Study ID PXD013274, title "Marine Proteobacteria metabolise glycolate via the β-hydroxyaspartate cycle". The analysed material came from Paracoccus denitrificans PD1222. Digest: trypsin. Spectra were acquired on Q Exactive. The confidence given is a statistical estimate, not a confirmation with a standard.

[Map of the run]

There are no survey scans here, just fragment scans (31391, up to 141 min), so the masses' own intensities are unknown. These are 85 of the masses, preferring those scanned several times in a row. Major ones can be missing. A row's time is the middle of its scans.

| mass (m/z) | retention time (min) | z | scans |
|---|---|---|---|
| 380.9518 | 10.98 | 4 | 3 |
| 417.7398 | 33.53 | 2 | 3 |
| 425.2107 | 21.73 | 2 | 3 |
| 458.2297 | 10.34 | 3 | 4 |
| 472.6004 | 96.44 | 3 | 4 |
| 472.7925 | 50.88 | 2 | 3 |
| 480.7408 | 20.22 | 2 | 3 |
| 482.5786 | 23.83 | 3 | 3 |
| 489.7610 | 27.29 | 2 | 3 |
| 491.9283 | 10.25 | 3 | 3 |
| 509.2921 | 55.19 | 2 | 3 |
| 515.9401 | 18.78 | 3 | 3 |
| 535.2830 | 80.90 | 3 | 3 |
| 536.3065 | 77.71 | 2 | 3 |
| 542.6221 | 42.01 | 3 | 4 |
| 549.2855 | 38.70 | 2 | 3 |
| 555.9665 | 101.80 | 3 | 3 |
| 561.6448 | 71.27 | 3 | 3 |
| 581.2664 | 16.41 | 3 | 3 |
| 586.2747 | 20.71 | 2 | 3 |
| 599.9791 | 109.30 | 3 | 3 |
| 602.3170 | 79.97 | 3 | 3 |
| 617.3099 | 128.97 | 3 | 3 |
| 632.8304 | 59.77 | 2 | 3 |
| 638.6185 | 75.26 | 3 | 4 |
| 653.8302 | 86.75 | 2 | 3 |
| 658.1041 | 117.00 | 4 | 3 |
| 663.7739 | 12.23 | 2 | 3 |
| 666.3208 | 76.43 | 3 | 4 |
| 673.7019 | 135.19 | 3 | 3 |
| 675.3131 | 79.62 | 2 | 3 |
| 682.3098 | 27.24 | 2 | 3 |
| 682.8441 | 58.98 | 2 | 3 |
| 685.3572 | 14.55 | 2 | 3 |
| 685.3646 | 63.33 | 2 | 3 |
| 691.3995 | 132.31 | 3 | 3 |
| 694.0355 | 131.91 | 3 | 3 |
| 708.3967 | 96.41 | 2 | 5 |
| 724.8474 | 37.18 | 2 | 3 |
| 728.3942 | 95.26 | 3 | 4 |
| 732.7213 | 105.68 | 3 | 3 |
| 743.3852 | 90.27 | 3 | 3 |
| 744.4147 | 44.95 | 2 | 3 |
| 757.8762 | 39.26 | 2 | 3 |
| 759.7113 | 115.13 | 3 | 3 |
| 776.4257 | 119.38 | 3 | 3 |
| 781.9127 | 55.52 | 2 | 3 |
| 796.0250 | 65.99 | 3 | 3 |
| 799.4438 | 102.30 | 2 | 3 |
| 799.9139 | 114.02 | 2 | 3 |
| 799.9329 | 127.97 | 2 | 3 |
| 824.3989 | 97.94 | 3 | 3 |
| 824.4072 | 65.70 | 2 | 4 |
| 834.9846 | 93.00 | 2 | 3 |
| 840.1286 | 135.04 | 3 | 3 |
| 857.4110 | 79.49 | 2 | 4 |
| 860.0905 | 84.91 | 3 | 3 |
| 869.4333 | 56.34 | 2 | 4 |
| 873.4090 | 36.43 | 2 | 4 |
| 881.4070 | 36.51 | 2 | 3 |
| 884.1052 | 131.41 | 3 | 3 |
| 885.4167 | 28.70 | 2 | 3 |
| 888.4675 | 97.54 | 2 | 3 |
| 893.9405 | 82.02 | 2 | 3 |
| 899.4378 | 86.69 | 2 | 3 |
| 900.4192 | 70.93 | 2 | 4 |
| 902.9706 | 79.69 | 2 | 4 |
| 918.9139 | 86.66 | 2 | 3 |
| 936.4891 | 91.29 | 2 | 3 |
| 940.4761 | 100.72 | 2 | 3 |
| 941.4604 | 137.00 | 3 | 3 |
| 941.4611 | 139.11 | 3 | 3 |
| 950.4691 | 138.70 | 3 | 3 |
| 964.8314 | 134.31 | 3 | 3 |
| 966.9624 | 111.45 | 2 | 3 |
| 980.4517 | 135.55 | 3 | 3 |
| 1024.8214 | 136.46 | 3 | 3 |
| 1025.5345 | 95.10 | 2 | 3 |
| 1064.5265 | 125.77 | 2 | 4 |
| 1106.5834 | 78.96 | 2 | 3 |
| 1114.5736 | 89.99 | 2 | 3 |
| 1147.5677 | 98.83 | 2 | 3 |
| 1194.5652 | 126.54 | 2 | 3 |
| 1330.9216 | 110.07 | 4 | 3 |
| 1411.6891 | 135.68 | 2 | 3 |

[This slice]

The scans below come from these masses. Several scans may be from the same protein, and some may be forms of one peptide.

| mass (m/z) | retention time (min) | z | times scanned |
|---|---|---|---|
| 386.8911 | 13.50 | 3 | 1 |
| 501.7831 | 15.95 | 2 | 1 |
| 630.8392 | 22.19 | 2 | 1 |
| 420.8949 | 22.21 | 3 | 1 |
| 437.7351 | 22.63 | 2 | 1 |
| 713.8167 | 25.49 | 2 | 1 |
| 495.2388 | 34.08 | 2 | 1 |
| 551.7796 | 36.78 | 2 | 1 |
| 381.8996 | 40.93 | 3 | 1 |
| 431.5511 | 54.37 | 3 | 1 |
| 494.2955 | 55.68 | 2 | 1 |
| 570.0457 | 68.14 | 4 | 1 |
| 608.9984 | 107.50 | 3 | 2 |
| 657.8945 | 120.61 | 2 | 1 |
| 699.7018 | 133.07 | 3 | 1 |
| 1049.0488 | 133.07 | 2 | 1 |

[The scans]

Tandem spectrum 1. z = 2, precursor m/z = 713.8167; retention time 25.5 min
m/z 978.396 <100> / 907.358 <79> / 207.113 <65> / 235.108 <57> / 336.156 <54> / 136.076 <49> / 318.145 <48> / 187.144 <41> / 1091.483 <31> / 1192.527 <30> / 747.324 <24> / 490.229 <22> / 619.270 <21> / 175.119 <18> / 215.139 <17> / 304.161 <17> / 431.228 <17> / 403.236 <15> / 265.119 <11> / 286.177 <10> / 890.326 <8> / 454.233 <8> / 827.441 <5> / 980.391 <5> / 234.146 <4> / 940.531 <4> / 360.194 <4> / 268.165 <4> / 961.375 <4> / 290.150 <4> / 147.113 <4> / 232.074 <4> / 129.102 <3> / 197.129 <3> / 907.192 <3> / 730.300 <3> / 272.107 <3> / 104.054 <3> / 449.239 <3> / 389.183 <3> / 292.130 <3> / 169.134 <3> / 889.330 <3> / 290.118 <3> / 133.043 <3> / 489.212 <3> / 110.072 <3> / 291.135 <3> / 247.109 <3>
Fragment assignments:
| m/z | ion |
|---|---|
| 133.043 | immonium C(cam) |
| 136.076 | immonium Y |
| 175.119 | y(1) |
| 187.144 | TL-CO internal |
| 197.129 | TL-H2O internal |
| 207.113 | a(2) |
| 215.139 | TL internal |
| 232.074 | AC[+57.0215] internal |
| 235.108 | b(2) |
| 247.109 | YT-H2O internal |
| 265.119 | YT internal |
| 268.165 | TLA-H2O internal |
| 286.177 | TLA internal |
| 304.161 | y(2) |
| 318.145 | b(3)-H2O |
| 336.156 | b(3) |
| 431.228 | b(4)-H2O |
| 449.239 | b(4) |
| 490.229 | y(4) |
| 619.270 | y(5) |
| 730.300 | y(6)-NH3 |
| 747.324 | y(6) |
| 890.326 | y(7)-NH3 |
| 907.358 | y(7) |
| 961.375 | y(8)-NH3 |
| 978.396 | y(8) |
| 1091.483 | y(9) |
| 1192.527 | y(10) |
Peptide call: AYTLAC[+57.0215]QEGEER - near certain

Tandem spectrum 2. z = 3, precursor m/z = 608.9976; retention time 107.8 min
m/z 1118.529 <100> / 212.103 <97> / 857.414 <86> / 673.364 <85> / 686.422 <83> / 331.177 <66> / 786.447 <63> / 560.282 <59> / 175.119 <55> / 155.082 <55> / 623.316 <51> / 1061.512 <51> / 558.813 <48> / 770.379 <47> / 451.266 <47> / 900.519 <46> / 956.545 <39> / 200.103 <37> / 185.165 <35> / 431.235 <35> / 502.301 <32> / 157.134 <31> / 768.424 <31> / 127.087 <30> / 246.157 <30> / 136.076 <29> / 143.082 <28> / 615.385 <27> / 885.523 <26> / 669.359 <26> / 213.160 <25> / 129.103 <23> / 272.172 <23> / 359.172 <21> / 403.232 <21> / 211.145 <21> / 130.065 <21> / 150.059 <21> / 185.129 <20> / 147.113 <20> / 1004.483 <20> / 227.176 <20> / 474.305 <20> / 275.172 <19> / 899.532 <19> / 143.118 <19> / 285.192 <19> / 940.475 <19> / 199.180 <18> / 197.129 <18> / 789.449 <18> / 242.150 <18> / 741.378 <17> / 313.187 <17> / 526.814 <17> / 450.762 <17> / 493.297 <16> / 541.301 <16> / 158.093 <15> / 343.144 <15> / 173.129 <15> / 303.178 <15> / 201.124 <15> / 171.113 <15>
Fragment assignments:
| m/z | ion |
|---|---|
| 143.082 | b(2) |
| 158.093 | y(1)-NH3 |
| 175.119 | y(1) |
| 200.103 | b(3) |
| 242.150 | AGL internal |
| 285.192 | a(4) |
| 303.178 | y(3) |
| 313.187 | b(4) |
| 431.235 | y(4) |
| 541.301 | b(6) |
| 560.282 | y(5) |
| 673.364 | y(6) |
| 741.378 | b(8) |
| 786.447 | y(7) |
| 885.523 | y(8) |
| 940.475 | b(10) |
Peptide call: AAGLLDAEAQVILEQAGR - near certain

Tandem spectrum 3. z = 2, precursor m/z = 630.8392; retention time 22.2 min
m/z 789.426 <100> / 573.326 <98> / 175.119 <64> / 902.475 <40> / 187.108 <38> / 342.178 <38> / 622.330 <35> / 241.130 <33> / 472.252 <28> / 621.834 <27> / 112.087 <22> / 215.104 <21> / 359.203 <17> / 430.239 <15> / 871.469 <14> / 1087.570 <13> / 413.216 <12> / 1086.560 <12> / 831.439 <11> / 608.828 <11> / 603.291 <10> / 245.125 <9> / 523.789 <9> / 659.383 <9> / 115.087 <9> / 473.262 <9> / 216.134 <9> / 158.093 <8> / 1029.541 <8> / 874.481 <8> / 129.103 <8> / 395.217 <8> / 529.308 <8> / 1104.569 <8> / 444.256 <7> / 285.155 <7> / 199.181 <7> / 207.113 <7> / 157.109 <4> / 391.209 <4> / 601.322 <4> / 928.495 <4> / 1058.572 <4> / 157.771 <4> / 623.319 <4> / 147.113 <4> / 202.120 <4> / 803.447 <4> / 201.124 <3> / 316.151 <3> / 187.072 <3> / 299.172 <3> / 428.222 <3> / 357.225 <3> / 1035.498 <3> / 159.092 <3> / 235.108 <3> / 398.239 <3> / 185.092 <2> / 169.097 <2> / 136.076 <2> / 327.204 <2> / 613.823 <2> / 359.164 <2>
Fragment assignments:
| m/z | ion |
|---|---|
| 112.087 | immonium R-NH3 |
| 136.076 | immonium Y |
| 157.109 | y(1)-H2O |
| 158.093 | y(1)-NH3 |
| 169.097 | AP internal |
| 175.119 | y(1) |
| 185.092 | PS internal |
| 187.108 | a(2) |
| 201.124 | VT internal |
| 215.104 | b(2) |
| 245.125 | y(2)-NH3 |
| 285.155 | b(5)^2 |
| 316.151 | b(3) |
| 342.178 | y(3)-NH3 |
| 357.225 | VTR internal |
| 359.203 | y(3) |
| 395.217 | y(7)^2 |
| 413.216 | y(4)-NH3 |
| 430.239 | y(4) |
| 444.256 | a(4) |
| 472.252 | b(4) |
| 473.262 | y(8)^2 |
| 523.789 | y(9)^2 |
| 529.308 | y(5) |
| 573.326 | y(10)^2 |
| 621.834 | parent-H2O^2 |
| 622.330 | parent-NH3^2 |
| 789.426 | y(7) |
| 803.447 | a(7) |
| 831.439 | b(7) |
| 874.481 | a(8) |
| 902.475 | b(8) |
| 928.495 | y(8)-NH3 |
| 1029.541 | y(9)-NH3 |
| 1086.560 | b(10) |
| 1087.570 | b(10) 13C |
Peptide call: DVTRPYVAPSR - near certain

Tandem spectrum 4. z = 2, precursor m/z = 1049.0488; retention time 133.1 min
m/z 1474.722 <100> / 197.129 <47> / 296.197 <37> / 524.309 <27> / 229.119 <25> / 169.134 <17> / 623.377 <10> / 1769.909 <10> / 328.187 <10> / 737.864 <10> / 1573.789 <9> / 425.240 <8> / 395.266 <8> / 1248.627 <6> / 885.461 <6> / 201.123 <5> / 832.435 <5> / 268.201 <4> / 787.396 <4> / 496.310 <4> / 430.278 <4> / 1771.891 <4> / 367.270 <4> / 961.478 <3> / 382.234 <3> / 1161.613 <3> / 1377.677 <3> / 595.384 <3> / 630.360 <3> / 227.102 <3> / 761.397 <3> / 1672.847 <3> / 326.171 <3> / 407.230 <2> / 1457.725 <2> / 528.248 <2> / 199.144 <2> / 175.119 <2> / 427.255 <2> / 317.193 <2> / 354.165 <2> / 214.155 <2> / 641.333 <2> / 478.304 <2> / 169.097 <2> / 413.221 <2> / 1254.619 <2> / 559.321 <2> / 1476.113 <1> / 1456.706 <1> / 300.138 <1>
Fragment assignments:
| m/z | ion |
|---|---|
| 169.134 | VP-CO internal |
| 175.119 | y(1) |
| 197.129 | VP internal |
| 199.144 | VV internal |
| 201.123 | a(2) |
| 227.102 | PE internal |
| 229.119 | b(2) |
| 296.197 | VPV internal |
| 317.193 | y(3) |
| 326.171 | EVP internal |
| 328.187 | b(3) |
| 395.266 | VPVV internal |
| 407.230 | b(4)-H2O |
| 425.240 | b(4) |
| 430.278 | y(4) |
| 496.310 | a(5) |
| 524.309 | b(5) |
| 559.321 | y(5) |
| 595.384 | a(6) |
| 623.377 | b(6) |
| 630.360 | y(6) |
| 737.864 | y(14)^2 |
| 761.397 | y(7) |
| 787.396 | y(15)^2 |
| 832.435 | y(8) |
| 885.461 | y(17)^2 |
| 961.478 | y(9) |
| 1248.627 | y(12) |
| 1377.677 | y(13) |
| 1456.706 | y(14)-H2O |
| 1474.722 | y(14) |
| 1573.789 | y(15) |
| 1672.847 | y(16) |
| 1769.909 | y(17) |
Peptide call: VEVPVVPESLSEAMAELAAR - near certain

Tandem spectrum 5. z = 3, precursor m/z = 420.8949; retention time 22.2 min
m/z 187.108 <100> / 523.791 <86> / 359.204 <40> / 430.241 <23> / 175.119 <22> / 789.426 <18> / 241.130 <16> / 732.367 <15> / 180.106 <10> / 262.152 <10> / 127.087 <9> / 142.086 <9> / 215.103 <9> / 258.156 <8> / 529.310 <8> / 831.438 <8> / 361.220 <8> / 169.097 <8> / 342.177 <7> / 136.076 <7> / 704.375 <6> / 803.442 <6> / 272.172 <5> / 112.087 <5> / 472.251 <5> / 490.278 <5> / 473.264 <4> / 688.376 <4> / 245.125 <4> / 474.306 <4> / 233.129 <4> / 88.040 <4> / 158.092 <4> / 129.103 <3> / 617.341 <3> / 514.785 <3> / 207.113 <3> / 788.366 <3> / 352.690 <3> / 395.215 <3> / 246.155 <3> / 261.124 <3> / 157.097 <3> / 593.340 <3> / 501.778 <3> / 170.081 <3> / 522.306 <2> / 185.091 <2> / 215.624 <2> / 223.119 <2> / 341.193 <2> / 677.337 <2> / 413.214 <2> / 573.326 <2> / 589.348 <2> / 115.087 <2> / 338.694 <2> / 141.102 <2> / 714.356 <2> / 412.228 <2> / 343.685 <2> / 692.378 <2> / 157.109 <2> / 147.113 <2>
Same neutral mass as scan 3, in a different charge state and at about the same time. The peaks in common include scan 3's y(3), y(4), y(5), y(7), y(7)^2, y(8)^2, y(9)^2 and y(10)^2.
Fragment assignments:
| m/z | ion |
|---|---|
| 88.040 | a(1) |
| 112.087 | immonium R-NH3 |
| 136.076 | immonium Y |
| 141.102 | AP-CO internal |
| 157.097 | PS-CO internal |
| 157.109 | y(1)-H2O |
| 158.092 | y(1)-NH3 |
| 169.097 | AP internal |
| 175.119 | y(1) |
| 180.106 | y(3)^2 |
| 185.091 | PS internal |
| 187.108 | a(2) |
| 207.113 | y(4)-NH3^2 |
| 215.103 | b(2) |
| 215.624 | y(4)^2 |
| 233.129 | PY-CO internal |
| 245.125 | y(2)-NH3 |
| 258.156 | TR internal |
| 261.124 | PY internal |
| 262.152 | y(2) |
| 341.193 | y(3)-H2O |
| 342.177 | y(3)-NH3 |
| 359.204 | y(3) |
| 395.215 | y(7)^2 |
| 412.228 | y(4)-H2O |
| 413.214 | y(4)-NH3 |
| 430.241 | y(4) |
| 472.251 | b(4) |
| 473.264 | y(8)^2 |
| 514.785 | y(9)-H2O^2 |
| 523.791 | y(9)^2 |
| 529.310 | y(5) |
| 573.326 | y(10)^2 |
| 692.378 | y(6) |
| 704.375 | a(6) |
| 714.356 | b(6)-H2O |
| 732.367 | b(6) |
| 789.426 | y(7) |
| 803.442 | a(7) |
| 831.438 | b(7) |
Peptide call: DVTRPYVAPSR - near certain

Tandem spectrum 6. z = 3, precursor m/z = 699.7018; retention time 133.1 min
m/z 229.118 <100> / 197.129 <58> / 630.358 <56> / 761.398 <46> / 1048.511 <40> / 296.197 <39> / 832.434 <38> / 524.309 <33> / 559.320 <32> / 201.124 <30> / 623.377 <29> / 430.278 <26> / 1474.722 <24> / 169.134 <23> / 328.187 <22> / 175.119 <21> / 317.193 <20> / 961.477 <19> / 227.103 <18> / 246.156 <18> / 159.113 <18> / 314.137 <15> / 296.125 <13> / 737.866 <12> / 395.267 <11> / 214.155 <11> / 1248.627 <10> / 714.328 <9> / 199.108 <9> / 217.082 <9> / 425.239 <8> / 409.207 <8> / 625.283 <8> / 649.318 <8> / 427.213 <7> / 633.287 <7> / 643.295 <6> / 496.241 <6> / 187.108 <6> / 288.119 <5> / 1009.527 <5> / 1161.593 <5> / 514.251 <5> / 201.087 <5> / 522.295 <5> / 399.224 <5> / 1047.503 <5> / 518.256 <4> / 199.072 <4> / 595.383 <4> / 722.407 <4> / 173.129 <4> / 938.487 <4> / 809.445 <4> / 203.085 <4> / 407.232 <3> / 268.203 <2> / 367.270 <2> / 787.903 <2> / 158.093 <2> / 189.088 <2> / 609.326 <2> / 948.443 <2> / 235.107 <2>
The same neutral mass as scan 4, at another charge and at about the same time. The peaks in common include that scan's y(5), y(6), y(7), y(8), y(9), y(12), y(14) and y(14)^2.
Fragment assignments:
| m/z | ion |
|---|---|
| 158.093 | y(1)-NH3 |
| 169.134 | VP-CO internal |
| 175.119 | y(1) |
| 189.088 | ES-CO internal |
| 197.129 | VP internal |
| 199.072 | ES-H2O internal |
| 199.108 | PE-CO internal |
| 201.087 | EA internal |
| 201.124 | a(2) |
| 203.085 | AM internal |
| 217.082 | ES internal |
| 227.103 | PE internal |
| 229.118 | b(2) |
| 246.156 | y(2) |
| 288.119 | SEA internal |
| 296.125 | PES-H2O internal |
| 296.197 | VPV internal |
| 314.137 | PES internal |
| 317.193 | y(3) |
| 328.187 | b(3) |
| 395.267 | VPVV internal |
| 407.232 | b(4)-H2O |
| 425.239 | b(4) |
| 430.278 | y(4) |
| 514.251 | PESLS internal |
| 522.295 | PVVPE internal |
| 524.309 | b(5) |
| 559.320 | y(5) |
| 595.383 | a(6) |
| 609.326 | PVVPES internal |
| 623.377 | b(6) |
| 630.358 | y(6) |
| 643.295 | PESLSE internal |
| 737.866 | y(14)^2 |
| 761.398 | y(7) |
| 832.434 | y(8) |
| 961.477 | y(9) |
| 1048.511 | y(10) |
| 1161.593 | y(11) |
| 1248.627 | y(12) |
| 1474.722 | y(14) |
Peptide call: VEVPVVPESLSEAMAELAAR - near certain

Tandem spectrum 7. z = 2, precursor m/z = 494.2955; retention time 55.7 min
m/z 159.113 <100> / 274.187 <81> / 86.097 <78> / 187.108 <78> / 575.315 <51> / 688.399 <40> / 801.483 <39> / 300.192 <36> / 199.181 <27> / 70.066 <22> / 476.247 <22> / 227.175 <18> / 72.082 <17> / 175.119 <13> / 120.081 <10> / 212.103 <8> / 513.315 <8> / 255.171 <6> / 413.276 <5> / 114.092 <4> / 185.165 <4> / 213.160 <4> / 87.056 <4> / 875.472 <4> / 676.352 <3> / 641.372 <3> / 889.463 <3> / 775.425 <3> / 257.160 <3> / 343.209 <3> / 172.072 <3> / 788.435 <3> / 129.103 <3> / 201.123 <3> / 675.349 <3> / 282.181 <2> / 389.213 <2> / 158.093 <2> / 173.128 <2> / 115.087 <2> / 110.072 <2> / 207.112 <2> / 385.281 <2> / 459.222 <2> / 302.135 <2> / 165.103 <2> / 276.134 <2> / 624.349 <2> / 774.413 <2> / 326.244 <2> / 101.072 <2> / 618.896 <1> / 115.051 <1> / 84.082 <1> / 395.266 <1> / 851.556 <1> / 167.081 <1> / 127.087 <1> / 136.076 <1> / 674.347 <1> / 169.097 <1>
Fragment assignments:
| m/z | ion |
|---|---|
| 72.082 | immonium V |
| 86.097 | immonium L/I |
| 158.093 | y(1)-NH3 |
| 159.113 | a(2) |
| 169.097 | b(2)-H2O |
| 175.119 | y(1) |
| 185.165 | VL-CO internal |
| 187.108 | b(2) |
| 199.181 | LL-CO internal |
| 213.160 | VL internal |
| 227.175 | LL internal |
| 257.160 | y(2)-NH3 |
| 274.187 | y(2) |
| 282.181 | b(3)-H2O |
| 300.192 | b(3) |
| 302.135 | VSD internal |
| 326.244 | VLL internal |
| 385.281 | a(4) |
| 389.213 | y(3) |
| 395.266 | b(4)-H2O |
| 413.276 | b(4) |
| 459.222 | y(4)-NH3 |
| 476.247 | y(4) |
| 575.315 | y(5) |
| 688.399 | y(6) |
| 801.483 | y(7) |
Peptide call: SVLLVSDVR - near certain

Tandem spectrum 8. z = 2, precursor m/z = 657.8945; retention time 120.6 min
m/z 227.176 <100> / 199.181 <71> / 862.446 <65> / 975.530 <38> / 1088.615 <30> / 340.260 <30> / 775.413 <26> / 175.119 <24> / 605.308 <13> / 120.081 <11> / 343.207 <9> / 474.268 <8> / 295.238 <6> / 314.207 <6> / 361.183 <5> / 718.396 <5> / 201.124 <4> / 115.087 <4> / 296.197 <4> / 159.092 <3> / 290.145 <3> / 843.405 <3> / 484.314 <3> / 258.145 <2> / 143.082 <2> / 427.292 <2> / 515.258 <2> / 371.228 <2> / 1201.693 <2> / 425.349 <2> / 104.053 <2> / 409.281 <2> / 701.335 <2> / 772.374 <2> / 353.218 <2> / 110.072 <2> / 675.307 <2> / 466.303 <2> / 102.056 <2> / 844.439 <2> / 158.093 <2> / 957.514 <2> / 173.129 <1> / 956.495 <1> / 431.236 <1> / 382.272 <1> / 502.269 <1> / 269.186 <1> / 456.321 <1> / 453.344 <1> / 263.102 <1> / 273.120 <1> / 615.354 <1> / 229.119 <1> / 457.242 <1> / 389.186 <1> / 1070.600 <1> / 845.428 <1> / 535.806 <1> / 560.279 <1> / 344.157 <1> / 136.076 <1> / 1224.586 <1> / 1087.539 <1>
Fragment assignments:
| m/z | ion |
|---|---|
| 104.053 | immonium M |
| 158.093 | y(1)-NH3 |
| 173.129 | LS-CO internal |
| 175.119 | y(1) |
| 199.181 | a(2) |
| 201.124 | LS internal |
| 227.176 | b(2) |
| 258.145 | LSG internal |
| 273.120 | y(2)-NH3 |
| 290.145 | y(2) |
| 296.197 | LLS-H2O internal |
| 314.207 | LLS internal |
| 340.260 | b(3) |
| 344.157 | y(3)-NH3 |
| 361.183 | y(3) |
| 371.228 | LLSG internal |
| 389.186 | SGLM internal |
| 425.349 | a(4) |
| 427.292 | LLLS internal |
| 453.344 | b(4) |
| 457.242 | y(4)-NH3 |
| 474.268 | y(4) |
| 535.806 | y(10)-H2O^2 |
| 605.308 | y(5) |
| 718.396 | y(6) |
| 775.413 | y(7) |
| 844.439 | y(8)-H2O |
| 862.446 | y(8) |
| 957.514 | y(9)-H2O |
| 975.530 | y(9) |
| 1070.600 | y(10)-H2O |
| 1088.615 | y(10) |
| 1201.693 | y(11) |
Peptide call: LLLLSGLMLADR - near certain

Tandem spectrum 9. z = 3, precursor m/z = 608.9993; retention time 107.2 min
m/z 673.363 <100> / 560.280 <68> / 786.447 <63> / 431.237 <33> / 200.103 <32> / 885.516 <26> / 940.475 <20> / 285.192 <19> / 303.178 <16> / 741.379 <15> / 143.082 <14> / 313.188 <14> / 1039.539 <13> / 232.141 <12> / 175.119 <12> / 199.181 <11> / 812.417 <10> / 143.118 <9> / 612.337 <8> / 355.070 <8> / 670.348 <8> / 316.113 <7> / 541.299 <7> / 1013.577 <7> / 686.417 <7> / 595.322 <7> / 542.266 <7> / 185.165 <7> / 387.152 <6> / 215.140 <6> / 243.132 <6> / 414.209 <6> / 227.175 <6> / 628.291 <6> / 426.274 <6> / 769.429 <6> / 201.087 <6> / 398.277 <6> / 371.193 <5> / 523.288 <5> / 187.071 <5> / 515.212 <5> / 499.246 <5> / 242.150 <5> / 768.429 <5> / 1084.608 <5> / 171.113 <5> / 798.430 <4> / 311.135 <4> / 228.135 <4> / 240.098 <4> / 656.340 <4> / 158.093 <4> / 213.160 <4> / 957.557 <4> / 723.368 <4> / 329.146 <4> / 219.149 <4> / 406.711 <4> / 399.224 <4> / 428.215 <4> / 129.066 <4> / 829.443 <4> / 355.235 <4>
Same precursor as scan 2. Recurring here: that scan's b(10), y(1), y(3), y(4), y(5), y(6), y(7) and y(8).
Fragment assignments:
| m/z | ion |
|---|---|
| 129.066 | AG internal |
| 143.082 | b(2) |
| 143.118 | GL-CO internal |
| 158.093 | y(1)-NH3 |
| 171.113 | GL internal |
| 175.119 | y(1) |
| 185.165 | VI-CO internal |
| 187.071 | DA internal |
| 199.181 | LL-CO internal |
| 200.103 | b(3) |
| 201.087 | AE internal |
| 213.160 | VI internal |
| 215.140 | LE-CO internal |
| 227.175 | LL internal |
| 228.135 | QV internal |
| 232.141 | y(2) |
| 242.150 | AGL internal |
| 243.132 | LE internal |
| 285.192 | a(4) |
| 303.178 | y(3) |
| 311.135 | EAQ-H2O internal |
| 313.188 | b(4) |
| 316.113 | DAE internal |
| 329.146 | EAQ internal |
| 355.235 | AGLL internal |
| 371.193 | LEQ internal |
| 387.152 | DAEA internal |
| 398.277 | a(5) |
| 399.224 | GLLD internal |
| 414.209 | y(4)-NH3 |
| 426.274 | b(5) |
| 428.215 | EAQV internal |
| 431.237 | y(4) |
| 523.288 | b(6)-H2O |
| 541.299 | b(6) |
| 542.266 | y(5)-H2O |
| 560.280 | y(5) |
| 612.337 | b(7) |
| 656.340 | y(6)-NH3 |
| 673.363 | y(6) |
| 723.368 | b(8)-H2O |
| 741.379 | b(8) |
| 769.429 | y(7)-NH3 |
| 786.447 | y(7) |
| 812.417 | b(9) |
| 885.516 | y(8) |
| 940.475 | b(10) |
| 1013.577 | y(9) |
| 1039.539 | b(11) |
| 1084.608 | y(10) |
Peptide call: AAGLLDAEAQVILEQAGR - near certain

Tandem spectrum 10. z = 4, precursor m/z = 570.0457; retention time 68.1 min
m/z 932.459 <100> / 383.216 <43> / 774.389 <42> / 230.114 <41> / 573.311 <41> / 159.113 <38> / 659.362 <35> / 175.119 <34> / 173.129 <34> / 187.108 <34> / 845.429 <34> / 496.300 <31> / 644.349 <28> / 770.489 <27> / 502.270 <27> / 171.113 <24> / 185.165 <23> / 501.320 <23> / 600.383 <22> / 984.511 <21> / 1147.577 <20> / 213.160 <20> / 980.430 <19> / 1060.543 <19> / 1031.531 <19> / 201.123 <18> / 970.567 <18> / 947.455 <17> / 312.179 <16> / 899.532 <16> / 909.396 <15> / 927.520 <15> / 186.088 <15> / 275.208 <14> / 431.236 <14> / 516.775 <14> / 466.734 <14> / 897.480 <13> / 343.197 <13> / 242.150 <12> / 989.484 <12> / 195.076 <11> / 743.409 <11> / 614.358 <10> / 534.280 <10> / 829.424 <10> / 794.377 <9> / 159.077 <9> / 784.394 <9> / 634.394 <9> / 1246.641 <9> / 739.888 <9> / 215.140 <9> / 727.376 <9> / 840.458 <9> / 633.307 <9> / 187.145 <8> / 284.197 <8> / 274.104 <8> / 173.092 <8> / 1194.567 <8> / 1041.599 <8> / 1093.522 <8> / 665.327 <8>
Fragment assignments:
| m/z | ion |
|---|---|
| 159.113 | a(2) |
| 175.119 | y(1) |
| 187.108 | b(2) |
| 274.104 | SAD internal |
| 312.179 | y(2) |
| 383.216 | y(3) |
| 466.734 | y(8)^2 |
| 496.300 | y(4) |
| 659.362 | y(5) |
| 774.389 | y(6) |
| 845.429 | y(7) |
| 932.459 | y(8) |
| 1031.531 | y(9) |
| 1246.641 | b(12) |
Peptide call: VSLTDRPGISGYVSADYLAHR - near certain

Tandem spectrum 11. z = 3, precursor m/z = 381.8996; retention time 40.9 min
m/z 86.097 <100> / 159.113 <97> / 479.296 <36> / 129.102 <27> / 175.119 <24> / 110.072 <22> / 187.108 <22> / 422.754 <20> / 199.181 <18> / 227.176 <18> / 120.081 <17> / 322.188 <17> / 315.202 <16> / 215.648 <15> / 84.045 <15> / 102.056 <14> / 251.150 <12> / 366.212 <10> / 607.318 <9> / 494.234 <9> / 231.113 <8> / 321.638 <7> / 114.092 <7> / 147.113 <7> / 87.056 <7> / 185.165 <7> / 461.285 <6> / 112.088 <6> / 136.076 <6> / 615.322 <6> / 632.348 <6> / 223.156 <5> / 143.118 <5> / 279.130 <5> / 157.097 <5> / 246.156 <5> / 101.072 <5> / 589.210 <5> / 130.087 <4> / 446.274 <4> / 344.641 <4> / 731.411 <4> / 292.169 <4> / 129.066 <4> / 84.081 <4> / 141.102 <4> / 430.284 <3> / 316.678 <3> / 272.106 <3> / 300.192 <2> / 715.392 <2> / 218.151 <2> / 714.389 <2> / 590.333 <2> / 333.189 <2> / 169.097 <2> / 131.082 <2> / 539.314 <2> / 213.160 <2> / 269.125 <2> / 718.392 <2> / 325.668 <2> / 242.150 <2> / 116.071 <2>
Relative to scan 7, the neutral mass is about 156.10 Da heavier. The peaks in common include that scan's b(2), b(3) and y(1). Moved by the same mass: that scan's y(4) to 632.348 (y(5) here), y(5) to 731.411 (y(6) here).
Fragment assignments:
| m/z | ion |
|---|---|
| 86.097 | immonium L/I |
| 112.088 | immonium R-NH3 |
| 159.113 | a(2) |
| 169.097 | b(2)-H2O |
| 175.119 | y(1) |
| 185.165 | VL-CO internal |
| 187.108 | b(2) |
| 199.181 | LL-CO internal |
| 213.160 | VL internal |
| 215.648 | y(3)^2 |
| 227.176 | LL internal |
| 300.192 | b(3) |
| 316.678 | y(5)^2 |
| 366.212 | y(6)^2 |
| 422.754 | y(7)^2 |
| 479.296 | y(8)^2 |
| 615.322 | y(5)-NH3 |
| 632.348 | y(5) |
| 731.411 | y(6) |
Peptide call: SVLLVSDVRR - near certain

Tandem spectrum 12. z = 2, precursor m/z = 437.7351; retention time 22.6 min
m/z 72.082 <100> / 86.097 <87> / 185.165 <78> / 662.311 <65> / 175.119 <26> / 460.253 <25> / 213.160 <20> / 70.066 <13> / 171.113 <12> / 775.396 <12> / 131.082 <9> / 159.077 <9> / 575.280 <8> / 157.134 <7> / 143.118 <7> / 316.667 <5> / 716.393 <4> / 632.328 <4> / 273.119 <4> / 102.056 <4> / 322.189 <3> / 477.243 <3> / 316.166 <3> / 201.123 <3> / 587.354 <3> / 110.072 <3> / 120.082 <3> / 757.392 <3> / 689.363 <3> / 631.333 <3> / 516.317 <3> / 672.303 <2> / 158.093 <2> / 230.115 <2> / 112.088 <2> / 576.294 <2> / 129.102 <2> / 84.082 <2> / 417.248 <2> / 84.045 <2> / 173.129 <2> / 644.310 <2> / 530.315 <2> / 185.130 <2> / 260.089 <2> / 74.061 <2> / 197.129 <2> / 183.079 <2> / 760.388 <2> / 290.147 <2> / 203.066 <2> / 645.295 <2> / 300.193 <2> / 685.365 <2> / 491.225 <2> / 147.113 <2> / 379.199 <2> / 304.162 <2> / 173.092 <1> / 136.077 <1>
Fragment assignments:
| m/z | ion |
|---|---|
| 72.082 | immonium V |
| 86.097 | immonium L/I |
| 112.088 | immonium R-NH3 |
| 143.118 | GI-CO internal |
| 158.093 | y(1)-NH3 |
| 171.113 | GI internal |
| 173.129 | LS-CO internal |
| 175.119 | y(1) |
| 185.165 | a(2) |
| 201.123 | LS internal |
| 203.066 | SD internal |
| 213.160 | b(2) |
| 260.089 | SDG internal |
| 273.119 | y(2)-NH3 |
| 290.147 | y(2) |
| 300.193 | b(3) |
| 379.199 | y(7)-H2O^2 |
| 460.253 | y(4) |
| 575.280 | y(5) |
| 662.311 | y(6) |
| 757.392 | y(7)-H2O |
| 775.396 | y(7) |
Peptide call: VLSDGIDR - near certain

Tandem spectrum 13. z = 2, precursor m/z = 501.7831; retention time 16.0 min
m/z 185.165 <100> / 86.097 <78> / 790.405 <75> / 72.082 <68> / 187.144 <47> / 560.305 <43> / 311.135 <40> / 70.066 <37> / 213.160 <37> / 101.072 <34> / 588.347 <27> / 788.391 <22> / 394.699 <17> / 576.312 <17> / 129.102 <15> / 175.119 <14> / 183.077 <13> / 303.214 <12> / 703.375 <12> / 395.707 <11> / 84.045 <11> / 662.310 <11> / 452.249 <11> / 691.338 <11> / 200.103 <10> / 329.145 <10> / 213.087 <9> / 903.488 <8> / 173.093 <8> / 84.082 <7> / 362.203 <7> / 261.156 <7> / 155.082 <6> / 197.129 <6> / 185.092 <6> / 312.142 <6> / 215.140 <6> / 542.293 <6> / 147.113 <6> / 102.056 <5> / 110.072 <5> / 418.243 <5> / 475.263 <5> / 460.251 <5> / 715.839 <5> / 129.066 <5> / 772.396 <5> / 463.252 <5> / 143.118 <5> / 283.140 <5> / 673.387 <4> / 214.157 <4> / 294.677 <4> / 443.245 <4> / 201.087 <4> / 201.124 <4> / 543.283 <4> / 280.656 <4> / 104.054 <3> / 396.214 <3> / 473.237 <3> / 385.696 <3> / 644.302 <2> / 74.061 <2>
Relative to scan 12, this peptide measures about 128.10 Da heavier. Recurring here: scan 12's b(2). Moved by the same mass: that scan's y(1) to 303.214 (y(2) here), y(2) to 418.243 (y(3) here), y(4) to 588.347 (y(5) here), y(5) to 703.375 (y(6) here), y(6) to 790.405 (y(7) here).
Fragment assignments:
| m/z | ion |
|---|---|
| 72.082 | immonium V |
| 84.082 | immonium K-NH3 |
| 86.097 | immonium L/I |
| 129.102 | y(1)-H2O |
| 147.113 | y(1) |
| 185.165 | a(2) |
| 201.124 | LS internal |
| 213.160 | b(2) |
| 294.677 | y(5)^2 |
| 303.214 | y(2) |
| 395.707 | y(7)^2 |
| 418.243 | y(3) |
| 443.245 | y(8)-H2O^2 |
| 452.249 | y(8)^2 |
| 588.347 | y(5) |
| 703.375 | y(6) |
| 772.396 | y(7)-H2O |
| 790.405 | y(7) |
| 903.488 | y(8) |
Peptide call: VLSDGIDRK - near certain
Probably mixed in: TIPDTAQTR/2 at m/z 501.76, with y(1) 175.119, b(2) 215.140, y(4) 475.263, y(5) 576.312, y(6) 691.338, y(7) 788.391

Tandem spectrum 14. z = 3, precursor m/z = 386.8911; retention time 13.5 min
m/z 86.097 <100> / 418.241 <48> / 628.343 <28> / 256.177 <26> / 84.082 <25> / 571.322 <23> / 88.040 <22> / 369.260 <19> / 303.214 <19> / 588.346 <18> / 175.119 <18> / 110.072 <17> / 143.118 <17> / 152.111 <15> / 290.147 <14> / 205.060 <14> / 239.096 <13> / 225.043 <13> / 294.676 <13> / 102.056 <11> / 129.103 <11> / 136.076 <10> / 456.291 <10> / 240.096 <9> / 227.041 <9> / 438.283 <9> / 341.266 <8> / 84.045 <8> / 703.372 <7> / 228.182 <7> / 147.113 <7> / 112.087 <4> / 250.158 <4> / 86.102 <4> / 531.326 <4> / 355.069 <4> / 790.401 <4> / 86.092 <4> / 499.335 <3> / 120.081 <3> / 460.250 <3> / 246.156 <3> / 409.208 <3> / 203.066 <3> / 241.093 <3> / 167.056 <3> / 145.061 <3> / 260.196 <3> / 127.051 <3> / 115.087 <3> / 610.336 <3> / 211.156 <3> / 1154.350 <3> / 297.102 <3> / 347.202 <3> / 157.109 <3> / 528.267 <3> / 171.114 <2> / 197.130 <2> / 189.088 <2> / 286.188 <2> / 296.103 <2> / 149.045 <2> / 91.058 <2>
Relative to scan 13, the neutral mass is about 156.10 Da heavier. Recurring here: scan 13's y(1), y(2), y(3), y(5), y(5)^2, y(6) and y(7). Shifted by that mass: scan 13's b(2) to 369.260 (b(3) here).
Fragment assignments:
| m/z | ion |
|---|---|
| 84.082 | immonium K-NH3 |
| 86.097 | immonium L/I |
| 88.040 | immonium D |
| 112.087 | immonium R-NH3 |
| 129.103 | y(1)-H2O |
| 143.118 | GI-CO internal |
| 147.113 | y(1) |
| 152.111 | y(2)^2 |
| 171.114 | GI internal |
| 203.066 | SD internal |
| 228.182 | a(2) |
| 256.177 | b(2) |
| 286.188 | y(2)-NH3 |
| 294.676 | y(5)^2 |
| 303.214 | y(2) |
| 341.266 | a(3) |
| 369.260 | b(3) |
| 418.241 | y(3) |
| 438.283 | b(4)-H2O |
| 456.291 | b(4) |
| 531.326 | y(4) |
| 571.322 | b(5) |
| 588.346 | y(5) |
| 610.336 | b(6)-H2O |
| 628.343 | b(6) |
| 703.372 | y(6) |
| 790.401 | y(7) |
Peptide call: RVLSDGIDRK - near certain

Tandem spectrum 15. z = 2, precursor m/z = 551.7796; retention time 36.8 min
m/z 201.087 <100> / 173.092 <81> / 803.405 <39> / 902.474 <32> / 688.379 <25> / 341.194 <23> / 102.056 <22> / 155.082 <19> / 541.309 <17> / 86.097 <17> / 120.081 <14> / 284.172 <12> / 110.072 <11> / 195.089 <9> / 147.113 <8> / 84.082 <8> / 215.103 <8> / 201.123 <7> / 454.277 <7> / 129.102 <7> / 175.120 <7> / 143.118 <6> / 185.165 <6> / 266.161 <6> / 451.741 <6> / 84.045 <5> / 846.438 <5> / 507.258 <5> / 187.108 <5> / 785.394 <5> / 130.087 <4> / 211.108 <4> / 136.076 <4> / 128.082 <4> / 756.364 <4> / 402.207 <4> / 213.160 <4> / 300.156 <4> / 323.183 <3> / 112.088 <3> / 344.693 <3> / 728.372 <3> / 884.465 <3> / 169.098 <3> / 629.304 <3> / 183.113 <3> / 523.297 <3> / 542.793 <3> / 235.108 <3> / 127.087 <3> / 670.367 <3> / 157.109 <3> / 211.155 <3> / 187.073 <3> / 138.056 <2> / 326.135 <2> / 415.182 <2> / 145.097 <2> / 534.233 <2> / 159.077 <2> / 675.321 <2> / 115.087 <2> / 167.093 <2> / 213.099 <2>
Fragment assignments:
| m/z | ion |
|---|---|
| 84.045 | immonium E-H2O |
| 84.082 | immonium K-NH3 |
| 86.097 | immonium L/I |
| 102.056 | immonium E |
| 110.072 | immonium H |
| 120.081 | immonium F |
| 129.102 | y(1)-H2O |
| 130.087 | y(1)-NH3 |
| 147.113 | y(1) |
| 167.093 | GH-CO internal |
| 173.092 | a(2) |
| 183.113 | SI-H2O internal |
| 187.108 | VD-CO internal |
| 195.089 | GH internal |
| 201.087 | b(2) |
| 201.123 | SI internal |
| 215.103 | VD internal |
| 235.108 | FS internal |
| 266.161 | y(2)-H2O |
| 284.172 | y(2) |
| 300.156 | b(3) |
| 323.183 | y(3)-H2O |
| 341.194 | y(3) |
| 344.693 | y(6)^2 |
| 402.207 | y(7)^2 |
| 415.182 | b(4) |
| 451.741 | y(8)^2 |
| 454.277 | y(4) |
| 507.258 | y(9)-H2O^2 |
| 523.297 | y(5)-H2O |
| 541.309 | y(5) |
| 670.367 | y(6)-H2O |
| 688.379 | y(6) |
| 785.394 | y(7)-H2O |
| 803.405 | y(7) |
| 884.465 | y(8)-H2O |
| 902.474 | y(8) |
Peptide call: AEVDFSIGHK - near certain

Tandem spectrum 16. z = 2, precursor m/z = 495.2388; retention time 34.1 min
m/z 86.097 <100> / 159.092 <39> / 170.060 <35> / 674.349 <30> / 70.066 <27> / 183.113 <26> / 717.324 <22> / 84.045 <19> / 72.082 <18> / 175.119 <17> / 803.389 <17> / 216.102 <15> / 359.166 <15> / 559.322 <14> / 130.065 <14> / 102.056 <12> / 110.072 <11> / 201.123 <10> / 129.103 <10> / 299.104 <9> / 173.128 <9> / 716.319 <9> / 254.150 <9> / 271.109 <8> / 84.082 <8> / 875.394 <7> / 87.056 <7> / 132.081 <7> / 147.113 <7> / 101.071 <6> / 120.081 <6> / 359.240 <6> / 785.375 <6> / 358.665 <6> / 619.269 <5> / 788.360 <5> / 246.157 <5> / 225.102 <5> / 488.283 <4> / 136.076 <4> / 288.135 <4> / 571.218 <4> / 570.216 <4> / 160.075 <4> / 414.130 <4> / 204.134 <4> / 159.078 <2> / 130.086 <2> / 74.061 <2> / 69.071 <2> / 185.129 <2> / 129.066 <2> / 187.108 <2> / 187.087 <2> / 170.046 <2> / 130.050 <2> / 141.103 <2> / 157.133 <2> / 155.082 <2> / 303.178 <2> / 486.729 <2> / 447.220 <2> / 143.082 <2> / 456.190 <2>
Fragment assignments:
| m/z | ion |
|---|---|
| 84.045 | immonium E-H2O |
| 86.097 | immonium L/I |
| 102.056 | immonium E |
| 159.092 | immonium W |
| 175.119 | y(1) |
| 246.157 | y(2) |
| 288.135 | a(2) |
| 359.240 | y(3) |
| 486.729 | parent-NH3^2 |
| 488.283 | y(4) |
| 559.322 | y(5) |
| 674.349 | y(6) |
| 785.375 | y(7)-H2O |
| 803.389 | y(7) |
Peptide call: WEDAELAR - near certain

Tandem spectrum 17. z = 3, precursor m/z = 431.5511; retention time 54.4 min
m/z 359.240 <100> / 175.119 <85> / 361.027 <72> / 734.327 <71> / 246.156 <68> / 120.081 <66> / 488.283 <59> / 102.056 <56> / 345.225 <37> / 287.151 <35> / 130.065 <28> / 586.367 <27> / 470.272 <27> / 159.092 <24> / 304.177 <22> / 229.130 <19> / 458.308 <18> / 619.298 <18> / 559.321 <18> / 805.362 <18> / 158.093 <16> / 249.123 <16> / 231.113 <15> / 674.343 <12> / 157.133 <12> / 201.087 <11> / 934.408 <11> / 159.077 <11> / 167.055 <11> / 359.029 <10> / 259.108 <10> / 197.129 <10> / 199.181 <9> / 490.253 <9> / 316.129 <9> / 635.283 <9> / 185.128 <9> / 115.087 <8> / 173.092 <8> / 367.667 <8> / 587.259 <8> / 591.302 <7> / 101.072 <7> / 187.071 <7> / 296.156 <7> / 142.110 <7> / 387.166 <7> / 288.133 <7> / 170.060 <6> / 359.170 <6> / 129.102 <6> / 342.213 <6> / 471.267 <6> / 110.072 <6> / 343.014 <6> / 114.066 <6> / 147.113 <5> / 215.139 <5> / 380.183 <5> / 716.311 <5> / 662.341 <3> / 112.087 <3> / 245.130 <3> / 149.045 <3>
Relative to scan 16, this peptide measures about 303.17 Da heavier. Recurring here: scan 16's y(1), y(2), y(3), y(4), y(5) and y(6).
Fragment assignments:
| m/z | ion |
|---|---|
| 102.056 | immonium E |
| 112.087 | immonium R-NH3 |
| 120.081 | immonium F |
| 157.133 | LA-CO internal |
| 158.093 | y(1)-NH3 |
| 159.077 | DA-CO internal |
| 159.092 | immonium W |
| 173.092 | AE-CO internal |
| 175.119 | y(1) |
| 185.128 | LA internal |
| 187.071 | DA internal |
| 201.087 | AE internal |
| 229.130 | y(2)-NH3 |
| 246.156 | y(2) |
| 287.151 | b(2)-NH3 |
| 288.133 | WE-CO internal |
| 304.177 | b(2) |
| 316.129 | WE internal |
| 342.213 | y(3)-NH3 |
| 359.240 | y(3) |
| 367.667 | b(5)^2 |
| 470.272 | y(4)-H2O |
| 488.283 | y(4) |
| 490.253 | b(3) |
| 559.321 | y(5) |
| 587.259 | RWED internal |
| 591.302 | a(4) |
| 619.298 | b(4) |
| 674.343 | y(6) |
| 716.311 | b(5)-H2O |
| 734.327 | b(5) |
| 805.362 | b(6) |
| 934.408 | b(7) |
Peptide call: FRWEDAELAR - near certain

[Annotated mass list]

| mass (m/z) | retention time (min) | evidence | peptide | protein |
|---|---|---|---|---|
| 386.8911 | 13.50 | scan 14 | RVLSDGIDRK | DUF2948 family protein (A1B3F8) |
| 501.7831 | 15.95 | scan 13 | VLSDGIDRK | DUF2948 family protein (A1B3F8) |
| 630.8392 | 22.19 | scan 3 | DVTRPYVAPSR | DUF2948 family protein (A1B3F8) |
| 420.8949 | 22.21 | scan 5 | DVTRPYVAPSR | DUF2948 family protein (A1B3F8) |
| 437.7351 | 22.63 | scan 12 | VLSDGIDR | DUF2948 family protein (A1B3F8) |
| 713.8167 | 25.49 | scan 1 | AYTLAC[+57.0215]QEGEER | Cell division protein ZapA (A1B382) |
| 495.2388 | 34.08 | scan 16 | WEDAELAR | DUF2948 family protein (A1B3F8) |
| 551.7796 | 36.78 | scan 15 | AEVDFSIGHK | Cell division protein ZapA (A1B382) |
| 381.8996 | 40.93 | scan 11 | SVLLVSDVRR | DUF2948 family protein (A1B3F8) |
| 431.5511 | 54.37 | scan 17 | FRWEDAELAR | DUF2948 family protein (A1B3F8) |
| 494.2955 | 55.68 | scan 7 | SVLLVSDVR | DUF2948 family protein (A1B3F8) |
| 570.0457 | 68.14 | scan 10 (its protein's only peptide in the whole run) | VSLTDRPGISGYVSADYLAHR | SH3, type 3 domain protein (A1B7B5) (rests on one peptide) |
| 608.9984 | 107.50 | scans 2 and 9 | AAGLLDAEAQVILEQAGR | Cell division protein ZapA (A1B382) |
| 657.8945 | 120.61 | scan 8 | LLLLSGLMLADR | Cell division protein ZapA (A1B382) |
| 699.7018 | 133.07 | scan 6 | VEVPVVPESLSEAMAELAAR | Cell division protein ZapA (A1B382) |
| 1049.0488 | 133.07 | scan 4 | VEVPVVPESLSEAMAELAAR | Cell division protein ZapA (A1B382) |

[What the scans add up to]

- Scans 1, 2, 4, 6, 8, 9 and 15: 5 peptides of Cell division protein ZapA (Pden_1881, A1B382). These scans cover residues 2-23, 28-45, 51-62 and 87-106 of its 120 residues.
- Scans 3, 5, 7, 11, 12, 13, 14, 16 and 17: 8 peptides of DUF2948 family protein (Pden_1960, A1B3F8). These scans cover residues 57-66, 77-95 and 141-151 of its 159 residues.